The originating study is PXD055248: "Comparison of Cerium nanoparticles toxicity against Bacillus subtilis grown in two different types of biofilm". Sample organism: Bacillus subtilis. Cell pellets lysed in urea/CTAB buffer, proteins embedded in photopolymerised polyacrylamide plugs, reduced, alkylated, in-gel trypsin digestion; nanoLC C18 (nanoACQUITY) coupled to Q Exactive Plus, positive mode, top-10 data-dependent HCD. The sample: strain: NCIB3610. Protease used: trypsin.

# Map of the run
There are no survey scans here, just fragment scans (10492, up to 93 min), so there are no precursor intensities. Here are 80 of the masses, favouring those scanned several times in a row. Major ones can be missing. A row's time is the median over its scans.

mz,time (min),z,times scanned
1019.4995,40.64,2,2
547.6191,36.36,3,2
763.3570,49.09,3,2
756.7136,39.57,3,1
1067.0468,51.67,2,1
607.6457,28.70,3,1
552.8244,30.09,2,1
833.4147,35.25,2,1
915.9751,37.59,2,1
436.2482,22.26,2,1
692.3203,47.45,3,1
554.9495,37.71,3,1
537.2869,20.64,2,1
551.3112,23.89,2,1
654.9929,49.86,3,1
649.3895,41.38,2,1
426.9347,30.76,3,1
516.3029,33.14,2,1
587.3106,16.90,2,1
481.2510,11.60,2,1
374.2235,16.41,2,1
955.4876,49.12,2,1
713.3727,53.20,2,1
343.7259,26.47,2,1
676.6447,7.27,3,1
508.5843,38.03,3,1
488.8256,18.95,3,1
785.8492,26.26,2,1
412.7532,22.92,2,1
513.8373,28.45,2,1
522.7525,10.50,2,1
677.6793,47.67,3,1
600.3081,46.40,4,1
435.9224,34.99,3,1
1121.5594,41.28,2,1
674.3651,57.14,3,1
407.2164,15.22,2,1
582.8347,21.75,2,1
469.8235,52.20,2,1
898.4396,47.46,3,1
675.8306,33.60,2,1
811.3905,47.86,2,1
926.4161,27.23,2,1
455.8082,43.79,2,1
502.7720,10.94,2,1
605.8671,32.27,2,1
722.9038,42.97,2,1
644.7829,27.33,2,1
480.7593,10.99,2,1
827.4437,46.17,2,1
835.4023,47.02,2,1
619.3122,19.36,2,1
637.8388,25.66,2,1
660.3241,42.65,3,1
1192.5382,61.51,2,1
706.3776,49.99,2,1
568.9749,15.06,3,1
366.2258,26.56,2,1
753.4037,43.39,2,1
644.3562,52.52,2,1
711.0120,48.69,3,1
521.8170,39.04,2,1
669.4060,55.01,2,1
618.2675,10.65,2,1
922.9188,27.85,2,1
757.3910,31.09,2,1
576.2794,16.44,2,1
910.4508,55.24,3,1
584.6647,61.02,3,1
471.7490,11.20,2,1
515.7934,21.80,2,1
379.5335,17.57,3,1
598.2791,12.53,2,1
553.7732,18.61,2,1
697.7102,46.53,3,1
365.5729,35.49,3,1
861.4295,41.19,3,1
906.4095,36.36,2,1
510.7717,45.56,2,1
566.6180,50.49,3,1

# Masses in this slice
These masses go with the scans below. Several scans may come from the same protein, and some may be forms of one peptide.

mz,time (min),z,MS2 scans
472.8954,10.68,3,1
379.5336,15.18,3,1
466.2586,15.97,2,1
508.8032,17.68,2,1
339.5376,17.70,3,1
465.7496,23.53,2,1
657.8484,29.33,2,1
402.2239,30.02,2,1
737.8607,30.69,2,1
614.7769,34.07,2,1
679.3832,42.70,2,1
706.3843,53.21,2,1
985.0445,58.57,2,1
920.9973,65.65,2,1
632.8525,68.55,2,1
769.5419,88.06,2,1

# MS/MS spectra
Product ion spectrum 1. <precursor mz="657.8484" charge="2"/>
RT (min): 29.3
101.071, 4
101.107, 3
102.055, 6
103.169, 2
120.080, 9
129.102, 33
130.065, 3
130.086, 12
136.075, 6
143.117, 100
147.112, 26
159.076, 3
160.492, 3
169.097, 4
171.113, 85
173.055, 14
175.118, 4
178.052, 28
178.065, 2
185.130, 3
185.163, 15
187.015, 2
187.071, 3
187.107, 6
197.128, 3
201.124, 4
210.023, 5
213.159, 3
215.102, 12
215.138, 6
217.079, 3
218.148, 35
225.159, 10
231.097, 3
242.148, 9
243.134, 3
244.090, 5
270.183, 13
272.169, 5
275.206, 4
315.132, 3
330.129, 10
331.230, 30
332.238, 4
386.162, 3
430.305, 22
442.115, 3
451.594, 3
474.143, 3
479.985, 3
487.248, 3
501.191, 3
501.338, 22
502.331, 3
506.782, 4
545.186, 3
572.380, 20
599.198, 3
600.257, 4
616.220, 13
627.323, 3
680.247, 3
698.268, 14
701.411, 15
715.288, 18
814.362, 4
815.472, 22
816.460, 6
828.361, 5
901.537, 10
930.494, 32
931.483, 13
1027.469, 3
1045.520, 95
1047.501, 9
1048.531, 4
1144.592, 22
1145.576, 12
Sequences that fit: {"GLVDDNEAAVIAK": "99%"}
From: Cytochrome c-551 (cccB, O34594)
Matched peaks:
147.112: y1+
218.148: y2+
331.230: y3+
430.305: y4+
501.338: y5+
572.380: y6+
701.411: y7+
815.472: y8+
930.494: y9+
1045.520: y10+
1144.592: y11+
171.113: b2+
270.183: b3+
814.362: b8+
129.102: y1-H2O+
130.086: y1-NH3+
201.124: y2-NH3+
143.117: a2+
185.130: int. IA
187.107: int. VD-CO
213.159: int. LV
215.102: int. VD
315.132: int. NEA
330.129: int. VDD
101.107: imm. K
102.055: imm. E

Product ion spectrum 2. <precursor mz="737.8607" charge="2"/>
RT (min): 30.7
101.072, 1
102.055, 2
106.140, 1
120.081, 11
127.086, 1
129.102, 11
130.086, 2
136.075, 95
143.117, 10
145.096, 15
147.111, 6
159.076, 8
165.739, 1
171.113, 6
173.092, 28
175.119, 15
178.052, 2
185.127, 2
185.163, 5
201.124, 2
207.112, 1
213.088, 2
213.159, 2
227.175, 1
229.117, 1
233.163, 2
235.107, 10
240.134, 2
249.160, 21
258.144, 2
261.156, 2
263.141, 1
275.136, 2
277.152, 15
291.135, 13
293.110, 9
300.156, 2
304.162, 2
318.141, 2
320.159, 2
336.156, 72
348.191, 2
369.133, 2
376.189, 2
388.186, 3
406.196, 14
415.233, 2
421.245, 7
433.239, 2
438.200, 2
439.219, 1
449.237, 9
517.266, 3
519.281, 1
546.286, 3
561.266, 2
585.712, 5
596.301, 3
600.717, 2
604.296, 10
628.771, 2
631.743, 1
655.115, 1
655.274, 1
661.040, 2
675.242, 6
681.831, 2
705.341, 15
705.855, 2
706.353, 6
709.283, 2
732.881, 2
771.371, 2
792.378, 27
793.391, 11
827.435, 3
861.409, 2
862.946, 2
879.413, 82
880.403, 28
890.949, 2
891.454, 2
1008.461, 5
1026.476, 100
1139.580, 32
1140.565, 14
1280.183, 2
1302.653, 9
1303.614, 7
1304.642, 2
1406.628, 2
Sequences that fit: {"TAYLFSSTSNVER": "99%"}
From: Uncharacterized zinc protease YmfH (ymfH, O31766)
Matched peaks:
175.119: y1+
304.162: y2+
517.266: y4+
604.296: y5+
705.341: y6+
792.378: y7+
879.413: y8+
1026.476: y9+
1139.580: y10+
1302.653: y11+
173.092: b2+
336.156: b3+
449.237: b4+
596.301: b5+
388.186: y7-NH3++
861.409: y8-H2O+
1008.461: y9-H2O+
318.141: b3-H2O+
145.096: a2+
421.245: a4+
201.124: int. VE-CO
207.112: int. AY-CO
229.117: int. VE
233.163: int. LF-CO
235.107: int. AY
249.160: int. YL-CO
261.156: int. LF
277.152: int. YL
348.191: int. AYL
102.055: imm. E
120.081: imm. F
136.075: imm. Y

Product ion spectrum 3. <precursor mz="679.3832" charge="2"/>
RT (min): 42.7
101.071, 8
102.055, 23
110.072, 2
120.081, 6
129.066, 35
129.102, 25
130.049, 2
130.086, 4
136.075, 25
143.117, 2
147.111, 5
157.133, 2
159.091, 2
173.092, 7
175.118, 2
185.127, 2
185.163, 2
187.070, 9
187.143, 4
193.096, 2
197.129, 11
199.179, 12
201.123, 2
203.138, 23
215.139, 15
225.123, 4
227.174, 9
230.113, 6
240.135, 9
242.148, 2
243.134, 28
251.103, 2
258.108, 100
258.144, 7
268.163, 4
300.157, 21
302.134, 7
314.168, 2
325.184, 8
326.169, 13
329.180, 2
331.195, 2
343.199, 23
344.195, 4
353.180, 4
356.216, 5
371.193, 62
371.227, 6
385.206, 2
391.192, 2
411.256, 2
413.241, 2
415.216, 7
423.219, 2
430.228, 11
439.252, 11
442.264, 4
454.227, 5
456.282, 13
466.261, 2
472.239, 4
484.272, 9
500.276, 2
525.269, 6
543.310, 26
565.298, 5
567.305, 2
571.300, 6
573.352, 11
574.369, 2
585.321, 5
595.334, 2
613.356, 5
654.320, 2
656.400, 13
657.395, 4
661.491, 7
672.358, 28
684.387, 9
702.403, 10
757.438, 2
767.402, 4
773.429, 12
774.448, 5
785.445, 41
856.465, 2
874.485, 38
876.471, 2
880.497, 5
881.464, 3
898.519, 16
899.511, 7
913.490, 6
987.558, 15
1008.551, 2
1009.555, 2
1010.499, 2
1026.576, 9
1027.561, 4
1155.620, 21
Sequences that fit: {"AGELITAEKIELA": "99%"}
From: Uncharacterized zinc protease YmfH (ymfH, O31766)
Matched peaks:
203.138: y2+
573.352: y5+
702.403: y6+
773.429: y7+
874.485: y8+
987.558: y9+
129.066: b2+
258.108: b3+
371.193: b4+
484.272: b5+
585.321: b6+
913.490: b9+
1026.576: b10+
1155.620: b11+
185.127: y2-H2O+
314.168: y3-H2O+
684.387: y6-H2O+
343.199: y6-NH3++
856.465: y8-H2O+
353.180: b4-H2O+
466.261: b5-H2O+
567.305: b6-H2O+
767.402: b8-H2O+
1009.555: b10-NH3+
101.071: a2+
230.113: a3+
456.282: a5+
173.092: int. TA
187.070: int. GE
187.143: int. IT-CO
197.129: int. IT-H2O
199.179: int. LI-CO
215.139: int. IT
225.123: int. EL-H2O
227.174: int. LI
240.135: int. EK-H2O
243.134: int. EL
258.144: int. EK
302.134: int. TAE
329.180: int. AEK
356.216: int. ELI
371.227: int. EKI
415.216: int. ITAE
430.228: int. TAEK
442.264: int. AEKI
102.055: imm. E

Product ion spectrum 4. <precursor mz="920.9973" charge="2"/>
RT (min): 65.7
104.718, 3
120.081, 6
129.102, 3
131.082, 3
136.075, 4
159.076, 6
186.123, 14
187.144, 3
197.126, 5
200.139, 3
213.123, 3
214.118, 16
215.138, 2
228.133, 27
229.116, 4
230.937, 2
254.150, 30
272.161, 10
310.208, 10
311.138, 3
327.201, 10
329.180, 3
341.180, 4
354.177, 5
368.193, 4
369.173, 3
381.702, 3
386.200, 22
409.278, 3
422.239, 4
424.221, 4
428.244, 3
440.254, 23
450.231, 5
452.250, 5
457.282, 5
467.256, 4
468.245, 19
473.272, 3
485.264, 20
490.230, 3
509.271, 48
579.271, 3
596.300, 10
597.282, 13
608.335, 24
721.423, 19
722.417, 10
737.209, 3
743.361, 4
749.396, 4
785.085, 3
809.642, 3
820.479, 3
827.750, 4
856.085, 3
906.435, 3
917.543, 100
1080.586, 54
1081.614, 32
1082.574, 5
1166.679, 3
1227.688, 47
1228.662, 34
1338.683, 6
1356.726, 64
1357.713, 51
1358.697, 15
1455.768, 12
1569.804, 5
Sequences that fit: {"GTLNVEFYPVLVGSAFK": "99%"}
From: Elongation factor G (fusA, P80868)
Matched peaks:
452.250: y4+
509.271: y5+
608.335: y6+
721.423: y7+
820.479: y8+
917.543: y9+
1227.688: y11+
1356.726: y12+
1455.768: y13+
1569.804: y14+
159.076: b2+
272.161: b3+
386.200: b4+
485.264: b5+
129.102: y1-H2O+
1338.683: y12-H2O+
254.150: b3-H2O+
368.193: b4-H2O+
369.173: b4-NH3+
467.256: b5-H2O+
468.245: b5-NH3+
596.300: b6-H2O+
597.282: b6-NH3+
743.361: b7-H2O+
906.435: b8-H2O+
131.082: a2+
186.123: int. NV-CO
187.144: int. TL-CO
197.126: int. PV
200.139: int. LN-CO
214.118: int. NV
215.138: int. TL
228.133: int. LN
229.116: int. VE
311.138: int. FY
327.201: int. LNV
329.180: int. TLN
409.278: int. PVLV
473.272: int. YPVL
490.230: int. NVEF
120.081: imm. F
136.075: imm. Y

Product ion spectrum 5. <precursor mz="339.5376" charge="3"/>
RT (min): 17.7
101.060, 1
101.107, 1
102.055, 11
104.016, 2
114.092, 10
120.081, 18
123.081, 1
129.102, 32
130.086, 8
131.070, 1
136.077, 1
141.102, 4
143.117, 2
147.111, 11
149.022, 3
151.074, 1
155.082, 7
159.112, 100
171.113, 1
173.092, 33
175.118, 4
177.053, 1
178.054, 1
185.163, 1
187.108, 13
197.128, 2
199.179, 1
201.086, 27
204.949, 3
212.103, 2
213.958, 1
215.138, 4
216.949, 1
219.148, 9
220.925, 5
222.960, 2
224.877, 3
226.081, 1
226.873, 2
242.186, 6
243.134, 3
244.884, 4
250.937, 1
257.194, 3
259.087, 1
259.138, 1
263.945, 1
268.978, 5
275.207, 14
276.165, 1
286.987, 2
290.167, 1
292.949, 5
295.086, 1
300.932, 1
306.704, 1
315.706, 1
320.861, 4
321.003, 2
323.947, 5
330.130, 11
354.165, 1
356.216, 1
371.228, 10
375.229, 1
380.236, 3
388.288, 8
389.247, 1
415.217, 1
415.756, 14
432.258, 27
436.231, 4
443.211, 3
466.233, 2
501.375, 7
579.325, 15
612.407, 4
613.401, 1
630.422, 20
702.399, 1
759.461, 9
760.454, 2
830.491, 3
Sequences that fit: {"SVAEEIIKK": "99%"}
From: Elongation factor G (fusA, P80868)
Matched peaks:
147.111: y1+
275.207: y2+
388.288: y3+
501.375: y4+
630.422: y5+
759.461: y6+
380.236: y6++
830.491: y7+
415.756: y7++
187.108: b2+
129.102: y1-H2O+
130.086: y1-NH3+
257.194: y2-H2O+
612.407: y5-H2O+
613.401: y5-NH3+
306.704: y5-H2O++
371.228: y6-H2O++
159.112: a2+
143.117: int. VA-CO
171.113: int. VA
173.092: int. AE-CO
201.086: int. AE
215.138: int. EI-CO
242.186: int. IK
243.134: int. EI
330.130: int. AEE
356.216: int. EII
443.211: int. AEEI
101.107: imm. K
102.055: imm. E

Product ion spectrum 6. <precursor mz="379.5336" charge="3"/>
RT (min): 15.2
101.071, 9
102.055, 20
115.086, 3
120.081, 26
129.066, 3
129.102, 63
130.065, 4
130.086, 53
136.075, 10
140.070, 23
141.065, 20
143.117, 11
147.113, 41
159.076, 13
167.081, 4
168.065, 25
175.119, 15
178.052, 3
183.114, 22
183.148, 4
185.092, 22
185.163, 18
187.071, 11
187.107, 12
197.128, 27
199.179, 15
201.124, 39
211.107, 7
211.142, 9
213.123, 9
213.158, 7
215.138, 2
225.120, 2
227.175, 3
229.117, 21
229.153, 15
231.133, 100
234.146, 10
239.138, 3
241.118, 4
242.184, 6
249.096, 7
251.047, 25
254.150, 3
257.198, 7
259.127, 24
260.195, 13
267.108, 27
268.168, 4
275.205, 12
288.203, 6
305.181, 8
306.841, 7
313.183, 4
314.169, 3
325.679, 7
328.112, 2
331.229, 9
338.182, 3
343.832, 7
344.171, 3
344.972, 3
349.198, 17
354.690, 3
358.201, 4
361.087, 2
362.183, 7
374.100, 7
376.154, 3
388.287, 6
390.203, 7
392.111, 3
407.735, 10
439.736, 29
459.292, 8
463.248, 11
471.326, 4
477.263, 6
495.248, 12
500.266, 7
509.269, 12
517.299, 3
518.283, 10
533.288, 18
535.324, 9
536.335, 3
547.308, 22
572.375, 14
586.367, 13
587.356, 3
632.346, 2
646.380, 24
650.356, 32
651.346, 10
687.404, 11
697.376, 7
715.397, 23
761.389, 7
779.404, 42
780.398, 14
Sequences that fit: no reliable match

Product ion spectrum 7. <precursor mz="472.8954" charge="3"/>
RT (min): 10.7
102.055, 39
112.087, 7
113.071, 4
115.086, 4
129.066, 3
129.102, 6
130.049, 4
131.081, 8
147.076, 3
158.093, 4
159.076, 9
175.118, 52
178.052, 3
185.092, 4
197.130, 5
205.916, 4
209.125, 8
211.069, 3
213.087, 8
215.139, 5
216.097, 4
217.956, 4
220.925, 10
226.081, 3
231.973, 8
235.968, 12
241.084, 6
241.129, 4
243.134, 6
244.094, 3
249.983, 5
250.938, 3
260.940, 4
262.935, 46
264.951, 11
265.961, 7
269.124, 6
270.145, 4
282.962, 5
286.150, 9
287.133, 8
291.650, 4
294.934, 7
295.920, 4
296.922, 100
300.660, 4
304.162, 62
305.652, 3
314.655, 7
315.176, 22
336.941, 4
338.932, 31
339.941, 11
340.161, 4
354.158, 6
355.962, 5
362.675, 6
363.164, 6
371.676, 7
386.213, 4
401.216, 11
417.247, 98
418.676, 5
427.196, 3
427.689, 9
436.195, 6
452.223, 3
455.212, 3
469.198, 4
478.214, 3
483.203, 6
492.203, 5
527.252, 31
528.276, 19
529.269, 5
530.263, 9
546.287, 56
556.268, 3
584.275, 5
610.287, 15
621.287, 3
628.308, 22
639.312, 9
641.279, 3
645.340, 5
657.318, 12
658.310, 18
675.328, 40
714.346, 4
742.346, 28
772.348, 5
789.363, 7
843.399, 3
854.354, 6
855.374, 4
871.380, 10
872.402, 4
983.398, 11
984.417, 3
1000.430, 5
Sequences that fit: {"GTRPDTNEEIER": "99%"}
From: Elongation factor G (fusA, P80868)
Matched peaks:
175.118: y1+
304.162: y2+
417.247: y3+
209.125: y3++
546.287: y4+
675.328: y5+
789.363: y6+
159.076: b2+
315.176: b3+
158.093: b3++
527.252: b5+
628.308: b6+
314.655: b6++
742.346: b7+
371.676: b7++
871.380: b8+
436.195: b8++
1000.430: b9+
286.150: y2-H2O+
287.133: y2-NH3+
528.276: y4-H2O+
657.318: y5-H2O+
658.310: y5-NH3+
772.348: y6-NH3+
872.402: y7-H2O+
621.287: y10-NH3++
610.287: b6-H2O+
305.652: b6-H2O++
362.675: b7-H2O++
363.164: b7-NH3++
854.354: b8-NH3+
427.196: b8-H2O++
427.689: b8-NH3++
983.398: b9-NH3+
492.203: b9-NH3++
131.081: a2+
714.346: a7+
185.092: int. PD-CO
213.087: int. PD
215.139: int. EI-CO
216.097: int. TN
226.081: int. NE-H2O
243.134: int. EI
244.094: int. NE
102.055: imm. E
112.087: imm. R-NH3

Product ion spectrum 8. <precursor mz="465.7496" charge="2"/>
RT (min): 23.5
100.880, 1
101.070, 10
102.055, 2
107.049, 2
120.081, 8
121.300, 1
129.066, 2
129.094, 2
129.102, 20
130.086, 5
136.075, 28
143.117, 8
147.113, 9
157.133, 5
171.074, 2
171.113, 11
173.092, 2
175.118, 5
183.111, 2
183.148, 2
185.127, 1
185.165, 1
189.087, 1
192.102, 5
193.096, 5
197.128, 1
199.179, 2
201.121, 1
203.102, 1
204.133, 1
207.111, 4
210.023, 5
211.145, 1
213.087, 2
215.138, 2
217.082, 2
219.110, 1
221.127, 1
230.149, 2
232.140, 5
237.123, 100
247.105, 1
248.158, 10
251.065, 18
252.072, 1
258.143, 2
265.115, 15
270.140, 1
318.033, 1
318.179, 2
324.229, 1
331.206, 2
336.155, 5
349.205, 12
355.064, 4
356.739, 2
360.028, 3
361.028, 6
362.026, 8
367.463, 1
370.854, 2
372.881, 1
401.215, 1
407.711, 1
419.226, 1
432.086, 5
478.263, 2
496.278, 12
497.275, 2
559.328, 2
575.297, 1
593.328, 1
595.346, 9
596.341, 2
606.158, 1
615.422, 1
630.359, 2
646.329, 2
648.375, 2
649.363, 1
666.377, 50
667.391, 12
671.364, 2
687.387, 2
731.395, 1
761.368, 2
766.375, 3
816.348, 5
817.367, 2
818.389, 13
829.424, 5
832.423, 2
Sequences that fit: {"TYAVFTTK": "99%"}
From: Uncharacterized zinc protease YmfH (ymfH, O31766)
Matched peaks:
147.113: y1+
248.158: y2+
349.205: y3+
496.278: y4+
595.346: y5+
666.377: y6+
265.115: b2+
336.155: b3+
129.102: y1-H2O+
130.086: y1-NH3+
230.149: y2-H2O+
478.263: y4-H2O+
648.375: y6-H2O+
649.363: y6-NH3+
247.105: b2-H2O+
766.375: b7-H2O+
237.123: a2+
143.117: int. AV-CO
171.113: int. AV
203.102: int. TT
318.179: int. AVF
419.226: int. AVFT
120.081: imm. F
136.075: imm. Y

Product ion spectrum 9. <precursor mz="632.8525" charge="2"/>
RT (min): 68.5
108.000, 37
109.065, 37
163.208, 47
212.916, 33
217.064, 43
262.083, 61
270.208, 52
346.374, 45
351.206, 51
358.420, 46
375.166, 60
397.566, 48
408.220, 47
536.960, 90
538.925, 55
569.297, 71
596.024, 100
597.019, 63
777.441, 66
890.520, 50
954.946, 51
Sequences that fit: {"M(ox)NLLLEALFGK": "90%"}
From: Uncharacterized zinc protease YmfH (ymfH, O31766)
Matched peaks:
777.441: y7+
890.520: y8+
262.083: b2+
375.166: b3+

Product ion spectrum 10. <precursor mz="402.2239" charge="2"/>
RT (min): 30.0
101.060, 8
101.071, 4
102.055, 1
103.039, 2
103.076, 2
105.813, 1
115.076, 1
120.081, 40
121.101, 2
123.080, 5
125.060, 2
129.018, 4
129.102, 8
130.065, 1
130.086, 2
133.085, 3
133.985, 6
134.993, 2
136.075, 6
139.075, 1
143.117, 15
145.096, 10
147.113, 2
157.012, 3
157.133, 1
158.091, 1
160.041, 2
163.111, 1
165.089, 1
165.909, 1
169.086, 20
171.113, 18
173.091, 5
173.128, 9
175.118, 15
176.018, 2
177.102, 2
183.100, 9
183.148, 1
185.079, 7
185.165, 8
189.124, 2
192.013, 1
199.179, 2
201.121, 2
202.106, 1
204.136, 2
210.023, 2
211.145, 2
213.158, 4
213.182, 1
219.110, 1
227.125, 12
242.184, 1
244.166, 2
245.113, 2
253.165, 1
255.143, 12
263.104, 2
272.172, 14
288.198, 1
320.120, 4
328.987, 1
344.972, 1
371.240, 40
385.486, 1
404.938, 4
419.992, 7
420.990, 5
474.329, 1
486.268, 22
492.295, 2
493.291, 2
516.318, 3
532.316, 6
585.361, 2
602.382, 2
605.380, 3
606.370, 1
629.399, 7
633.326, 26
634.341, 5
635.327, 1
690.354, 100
Sequences that fit: {"IGFDVPR": "99%"}
From: Uncharacterized protein YdjM (ydjM, P40775)
Matched peaks:
175.118: y1+
272.172: y2+
371.240: y3+
486.268: y4+
633.326: y5+
690.354: y6+
171.113: b2+
158.091: y1-NH3+
255.143: y2-NH3+
143.117: a2+
263.104: int. FD
120.081: imm. F

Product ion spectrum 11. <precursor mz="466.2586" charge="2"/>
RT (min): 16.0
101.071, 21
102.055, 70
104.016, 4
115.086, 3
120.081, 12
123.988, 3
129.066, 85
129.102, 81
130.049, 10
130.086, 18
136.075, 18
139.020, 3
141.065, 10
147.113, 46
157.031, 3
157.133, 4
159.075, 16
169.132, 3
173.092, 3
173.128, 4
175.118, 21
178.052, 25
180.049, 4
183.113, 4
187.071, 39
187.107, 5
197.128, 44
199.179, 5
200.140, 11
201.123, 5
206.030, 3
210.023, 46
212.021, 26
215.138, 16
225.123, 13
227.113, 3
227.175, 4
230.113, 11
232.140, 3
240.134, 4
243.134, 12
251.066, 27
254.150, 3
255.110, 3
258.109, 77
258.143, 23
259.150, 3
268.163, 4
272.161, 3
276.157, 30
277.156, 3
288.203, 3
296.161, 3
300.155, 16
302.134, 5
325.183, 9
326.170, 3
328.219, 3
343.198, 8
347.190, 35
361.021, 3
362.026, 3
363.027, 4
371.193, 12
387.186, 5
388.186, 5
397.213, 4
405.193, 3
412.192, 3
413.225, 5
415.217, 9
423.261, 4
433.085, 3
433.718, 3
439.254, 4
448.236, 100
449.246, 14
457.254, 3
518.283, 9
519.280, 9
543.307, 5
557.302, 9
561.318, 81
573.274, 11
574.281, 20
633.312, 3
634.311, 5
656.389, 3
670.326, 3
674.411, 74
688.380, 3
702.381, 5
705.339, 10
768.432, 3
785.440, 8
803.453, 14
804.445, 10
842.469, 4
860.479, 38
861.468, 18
Relative to scan 3, this peptide measures about 426.25 Da lighter. Shared peaks include that scan's b2+, b3+ and b4+. Shifted by that mass: that scan's y6+ to 276.157 (y2+ here), y8+ to 448.236 (y4+ here), y9+ to 561.318 (y5+ here).
Sequences that fit: {"AGELITAEK": "99%"}
From: Uncharacterized zinc protease YmfH (ymfH, O31766)
Matched peaks:
147.113: y1+
276.157: y2+
347.190: y3+
448.236: y4+
561.318: y5+
674.411: y6+
803.453: y7+
860.479: y8+
129.066: b2+
258.109: b3+
371.193: b4+
129.102: y1-H2O+
130.086: y1-NH3+
258.143: y2-H2O+
543.307: y5-H2O+
272.161: y5-H2O++
656.389: y6-H2O+
785.440: y7-H2O+
842.469: y8-H2O+
101.071: a2+
230.113: a3+
343.198: a4+
457.254: parent-H2O++
159.075: int. GE-CO
173.092: int. TA
187.071: int. GE
197.128: int. IT-H2O
199.179: int. LI-CO
215.138: int. IT
225.123: int. EL-H2O
227.175: int. LI
243.134: int. EL
300.155: int. GEL
302.134: int. TAE
415.217: int. ITAE
102.055: imm. E

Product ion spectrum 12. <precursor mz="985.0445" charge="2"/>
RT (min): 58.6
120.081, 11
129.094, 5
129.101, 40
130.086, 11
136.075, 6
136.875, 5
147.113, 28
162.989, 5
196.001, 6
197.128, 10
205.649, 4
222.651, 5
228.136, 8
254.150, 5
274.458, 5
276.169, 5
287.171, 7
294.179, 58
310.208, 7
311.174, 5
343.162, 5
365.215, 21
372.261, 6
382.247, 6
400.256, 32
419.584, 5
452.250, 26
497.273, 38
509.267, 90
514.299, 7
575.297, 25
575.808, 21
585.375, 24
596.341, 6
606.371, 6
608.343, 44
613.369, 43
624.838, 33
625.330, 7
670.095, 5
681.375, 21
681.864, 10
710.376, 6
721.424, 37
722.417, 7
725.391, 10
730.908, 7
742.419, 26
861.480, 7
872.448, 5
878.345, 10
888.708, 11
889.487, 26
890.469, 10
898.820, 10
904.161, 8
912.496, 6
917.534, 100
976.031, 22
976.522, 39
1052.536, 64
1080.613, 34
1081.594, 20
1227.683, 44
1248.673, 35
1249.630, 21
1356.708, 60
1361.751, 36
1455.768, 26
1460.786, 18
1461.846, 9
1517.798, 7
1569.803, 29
Compared with scan 4, the neutral mass is about 128.09 Da heavier. Recurring here: that scan's y5+, y6+, y7+, y9+, y11+, y12+, y13+ and y14+. Shifted by that mass: scan 4's b2+ to 287.171 (b3+ here), b3+ to 400.256 (b4+ here), b4+ to 514.299 (b5+ here), b5+ to 613.369 (b6+ here).
Sequences that fit: {"KGTLNVEFYPVLVGSAFK": "99%"}
From: Elongation factor G (fusA, P80868)
Matched peaks:
147.113: y1+
294.179: y2+
365.215: y3+
452.250: y4+
509.267: y5+
608.343: y6+
721.424: y7+
917.534: y9+
1080.613: y10+
1227.683: y11+
1356.708: y12+
1455.768: y13+
1569.803: y14+
287.171: b3+
400.256: b4+
514.299: b5+
613.369: b6+
742.419: b7+
889.487: b8+
1052.536: b9+
575.297: b10++
1248.673: b11+
624.838: b11++
1361.751: b12+
681.375: b12++
1460.786: b13+
730.908: b13++
129.101: y1-H2O+
130.086: y1-NH3+
276.169: y2-H2O+
912.496: y17-NH3++
382.247: b4-H2O+
497.273: b5-NH3+
596.341: b6-NH3+
725.391: b7-NH3+
872.448: b8-NH3+
372.261: a4+
585.375: a6+
861.480: a8+
976.031: parent-H2O++
976.522: parent-NH3++
197.128: int. PV
228.136: int. LN
343.162: int. NVE
120.081: imm. F
136.075: imm. Y

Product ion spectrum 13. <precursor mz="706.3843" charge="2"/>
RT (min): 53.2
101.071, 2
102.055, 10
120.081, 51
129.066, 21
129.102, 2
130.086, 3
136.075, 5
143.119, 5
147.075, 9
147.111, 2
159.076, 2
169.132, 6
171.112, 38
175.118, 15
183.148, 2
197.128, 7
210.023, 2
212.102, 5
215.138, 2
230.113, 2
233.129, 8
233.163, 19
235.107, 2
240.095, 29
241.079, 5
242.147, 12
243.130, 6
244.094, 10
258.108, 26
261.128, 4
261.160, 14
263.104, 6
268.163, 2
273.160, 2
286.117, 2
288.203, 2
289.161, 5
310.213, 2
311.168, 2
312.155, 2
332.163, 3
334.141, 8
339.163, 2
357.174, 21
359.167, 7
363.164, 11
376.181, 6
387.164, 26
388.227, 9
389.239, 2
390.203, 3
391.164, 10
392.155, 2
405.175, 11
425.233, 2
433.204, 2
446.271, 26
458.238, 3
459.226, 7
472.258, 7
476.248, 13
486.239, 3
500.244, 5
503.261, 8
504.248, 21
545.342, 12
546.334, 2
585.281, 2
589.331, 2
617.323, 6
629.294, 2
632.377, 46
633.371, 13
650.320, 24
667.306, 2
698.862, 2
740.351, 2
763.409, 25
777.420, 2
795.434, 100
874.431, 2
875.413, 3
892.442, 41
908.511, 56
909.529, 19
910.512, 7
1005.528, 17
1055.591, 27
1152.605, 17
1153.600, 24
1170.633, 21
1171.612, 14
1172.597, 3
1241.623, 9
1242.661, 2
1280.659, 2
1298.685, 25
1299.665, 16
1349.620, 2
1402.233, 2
Sequences that fit: {"IGADFLYSVGTLR": "99%"}
From: Elongation factor G (fusA, P80868)
Matched peaks:
175.118: y1+
288.203: y2+
446.271: y4+
545.342: y5+
632.377: y6+
795.434: y7+
908.511: y8+
1055.591: y9+
1170.633: y10+
1298.685: y12+
171.112: b2+
242.147: b3+
357.174: b4+
504.248: b5+
617.323: b6+
777.420: y7-H2O+
1152.605: y10-H2O+
1153.600: y10-NH3+
1280.659: y12-H2O+
339.163: b4-H2O+
486.239: b5-H2O+
143.119: a2+
476.248: a5+
589.331: a6+
101.071: int. GA-CO
129.066: int. GA
159.076: int. GT
197.128: int. TL-H2O
215.138: int. TL
233.163: int. FL-CO
235.107: int. DF-CO
244.094: int. GAD
261.160: int. FL
263.104: int. DF
334.141: int. ADF
391.164: int. GADF
120.081: imm. F
136.075: imm. Y
Likely interfering peptide: EQFIEIFDVNR (2+), giving b2+ 258.108, y2+ 289.161, y3+ 388.227, b3+ 405.175, y6+ 763.409, y8+ 1005.528

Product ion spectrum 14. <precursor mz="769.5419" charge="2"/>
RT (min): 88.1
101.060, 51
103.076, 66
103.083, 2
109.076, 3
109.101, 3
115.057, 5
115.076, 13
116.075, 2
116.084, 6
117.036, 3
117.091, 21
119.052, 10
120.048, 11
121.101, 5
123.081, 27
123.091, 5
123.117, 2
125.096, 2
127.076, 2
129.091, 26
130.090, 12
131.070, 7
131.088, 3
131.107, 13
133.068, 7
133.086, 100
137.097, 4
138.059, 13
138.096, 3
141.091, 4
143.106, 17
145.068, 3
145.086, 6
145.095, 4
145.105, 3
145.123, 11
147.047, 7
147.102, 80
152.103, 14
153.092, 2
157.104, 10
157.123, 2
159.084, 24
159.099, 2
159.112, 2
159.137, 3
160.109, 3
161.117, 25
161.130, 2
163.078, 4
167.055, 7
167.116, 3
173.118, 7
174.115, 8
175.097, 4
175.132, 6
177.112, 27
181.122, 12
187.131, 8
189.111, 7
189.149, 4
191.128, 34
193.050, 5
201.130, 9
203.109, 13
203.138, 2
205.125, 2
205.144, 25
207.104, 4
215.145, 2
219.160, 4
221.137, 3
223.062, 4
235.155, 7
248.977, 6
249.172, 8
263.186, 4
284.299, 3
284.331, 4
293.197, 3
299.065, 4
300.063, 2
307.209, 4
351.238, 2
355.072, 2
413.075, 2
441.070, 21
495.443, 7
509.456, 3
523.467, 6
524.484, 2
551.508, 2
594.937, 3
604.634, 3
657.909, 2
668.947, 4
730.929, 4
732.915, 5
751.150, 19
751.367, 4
Sequences that fit: not identified

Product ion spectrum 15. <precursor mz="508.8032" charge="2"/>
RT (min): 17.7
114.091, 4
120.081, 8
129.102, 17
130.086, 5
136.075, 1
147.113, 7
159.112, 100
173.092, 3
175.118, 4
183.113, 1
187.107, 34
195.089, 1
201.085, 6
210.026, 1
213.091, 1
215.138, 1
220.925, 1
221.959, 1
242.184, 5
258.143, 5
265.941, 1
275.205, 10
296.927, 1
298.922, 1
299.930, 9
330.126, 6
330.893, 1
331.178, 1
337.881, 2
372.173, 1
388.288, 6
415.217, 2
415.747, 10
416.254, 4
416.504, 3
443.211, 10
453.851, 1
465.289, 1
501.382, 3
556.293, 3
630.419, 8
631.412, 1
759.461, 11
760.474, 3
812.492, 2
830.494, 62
Same neutral mass as scan 5, at another charge and at about the same time. Recurring here: scan 5's y1+, y2+, y3+, y4+, y5+, y6+, y7+ and y7++.
Sequences that fit: {"SVAEEIIKK": "99%"}
From: Elongation factor G (fusA, P80868)
Matched peaks:
147.113: y1+
275.205: y2+
388.288: y3+
501.382: y4+
630.419: y5+
759.461: y6+
830.494: y7+
415.747: y7++
465.289: y8++
187.107: b2+
258.143: b3+
129.102: y1-H2O+
130.086: y1-NH3+
812.492: y7-H2O+
159.112: a2+
173.092: int. AE-CO
201.085: int. AE
242.184: int. IK
330.126: int. AEE
372.173: int. EEI
443.211: int. AEEI

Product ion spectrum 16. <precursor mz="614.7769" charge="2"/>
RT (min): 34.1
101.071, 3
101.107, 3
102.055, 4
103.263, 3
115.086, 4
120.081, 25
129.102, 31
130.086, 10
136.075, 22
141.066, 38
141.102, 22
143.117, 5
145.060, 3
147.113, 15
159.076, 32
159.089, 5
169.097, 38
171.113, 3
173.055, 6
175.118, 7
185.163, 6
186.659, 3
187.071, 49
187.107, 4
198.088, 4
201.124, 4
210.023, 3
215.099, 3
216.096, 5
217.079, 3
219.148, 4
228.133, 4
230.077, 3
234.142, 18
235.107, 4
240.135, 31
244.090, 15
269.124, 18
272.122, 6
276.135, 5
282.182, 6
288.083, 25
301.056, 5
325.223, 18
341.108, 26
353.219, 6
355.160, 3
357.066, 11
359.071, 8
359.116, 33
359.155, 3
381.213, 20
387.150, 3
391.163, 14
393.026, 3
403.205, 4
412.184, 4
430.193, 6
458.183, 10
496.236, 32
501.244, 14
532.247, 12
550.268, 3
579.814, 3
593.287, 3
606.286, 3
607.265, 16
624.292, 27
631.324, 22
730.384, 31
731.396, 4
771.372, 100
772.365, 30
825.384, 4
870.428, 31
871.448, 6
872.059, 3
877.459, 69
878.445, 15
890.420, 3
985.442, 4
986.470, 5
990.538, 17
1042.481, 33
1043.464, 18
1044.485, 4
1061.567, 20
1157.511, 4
Sequences that fit: {"ADGDVFQDFSK": "99%"}
From: Uncharacterized zinc protease YmfH (ymfH, O31766)
Matched peaks:
147.113: y1+
234.142: y2+
381.213: y3+
496.236: y4+
624.292: y5+
771.372: y6+
870.428: y7+
985.442: y8+
1042.481: y9+
1157.511: y10+
187.071: b2+
244.090: b3+
359.116: b4+
458.183: b5+
129.102: y1-H2O+
130.086: y1-NH3+
606.286: y5-H2O+
607.265: y5-NH3+
341.108: b4-H2O+
159.076: a2+
216.096: a3+
430.193: a5+
145.060: int. DG-CO
173.055: int. DG
187.107: int. DV-CO
215.099: int. DV
235.107: int. FS
272.122: int. GDV
288.083: int. DGD
387.150: int. DGDV
101.071: imm. Q
101.107: imm. K
120.081: imm. F

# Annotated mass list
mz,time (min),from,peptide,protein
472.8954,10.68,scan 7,GTRPDTNEEIER,fusA
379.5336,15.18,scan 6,unknown,-
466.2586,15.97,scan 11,AGELITAEK,ymfH
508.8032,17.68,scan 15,SVAEEIIKK,fusA
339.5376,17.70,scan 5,SVAEEIIKK,fusA
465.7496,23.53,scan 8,TYAVFTTK,ymfH
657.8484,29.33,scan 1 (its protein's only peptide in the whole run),GLVDDNEAAVIAK,cccB (rests on one peptide)
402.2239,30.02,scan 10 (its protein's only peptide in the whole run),IGFDVPR,ydjM (rests on one peptide)
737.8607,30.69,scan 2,TAYLFSSTSNVER,ymfH
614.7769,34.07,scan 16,ADGDVFQDFSK,ymfH
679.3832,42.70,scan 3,AGELITAEKIELA,ymfH
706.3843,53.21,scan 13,IGADFLYSVGTLR,fusA
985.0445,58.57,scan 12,KGTLNVEFYPVLVGSAFK,fusA
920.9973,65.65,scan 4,GTLNVEFYPVLVGSAFK,fusA
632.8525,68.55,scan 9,M(ox)NLLLEALFGK,ymfH
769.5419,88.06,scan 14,unknown,-

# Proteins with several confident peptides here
- Scans 2, 3, 8, 9, 11 and 16: 6 peptides of Uncharacterized zinc protease YmfH (ymfH, O31766). These scans cover residues 36-43, 78-88, 102-114, 283-293 and 347-359 of its 428 residues.
- Scans 4, 5, 7, 12, 13 and 15: 5 peptides of Elongation factor G (fusA, P80868). These scans cover residues 140-152, 246-263, 289-300 and 680-688 of its 692 residues.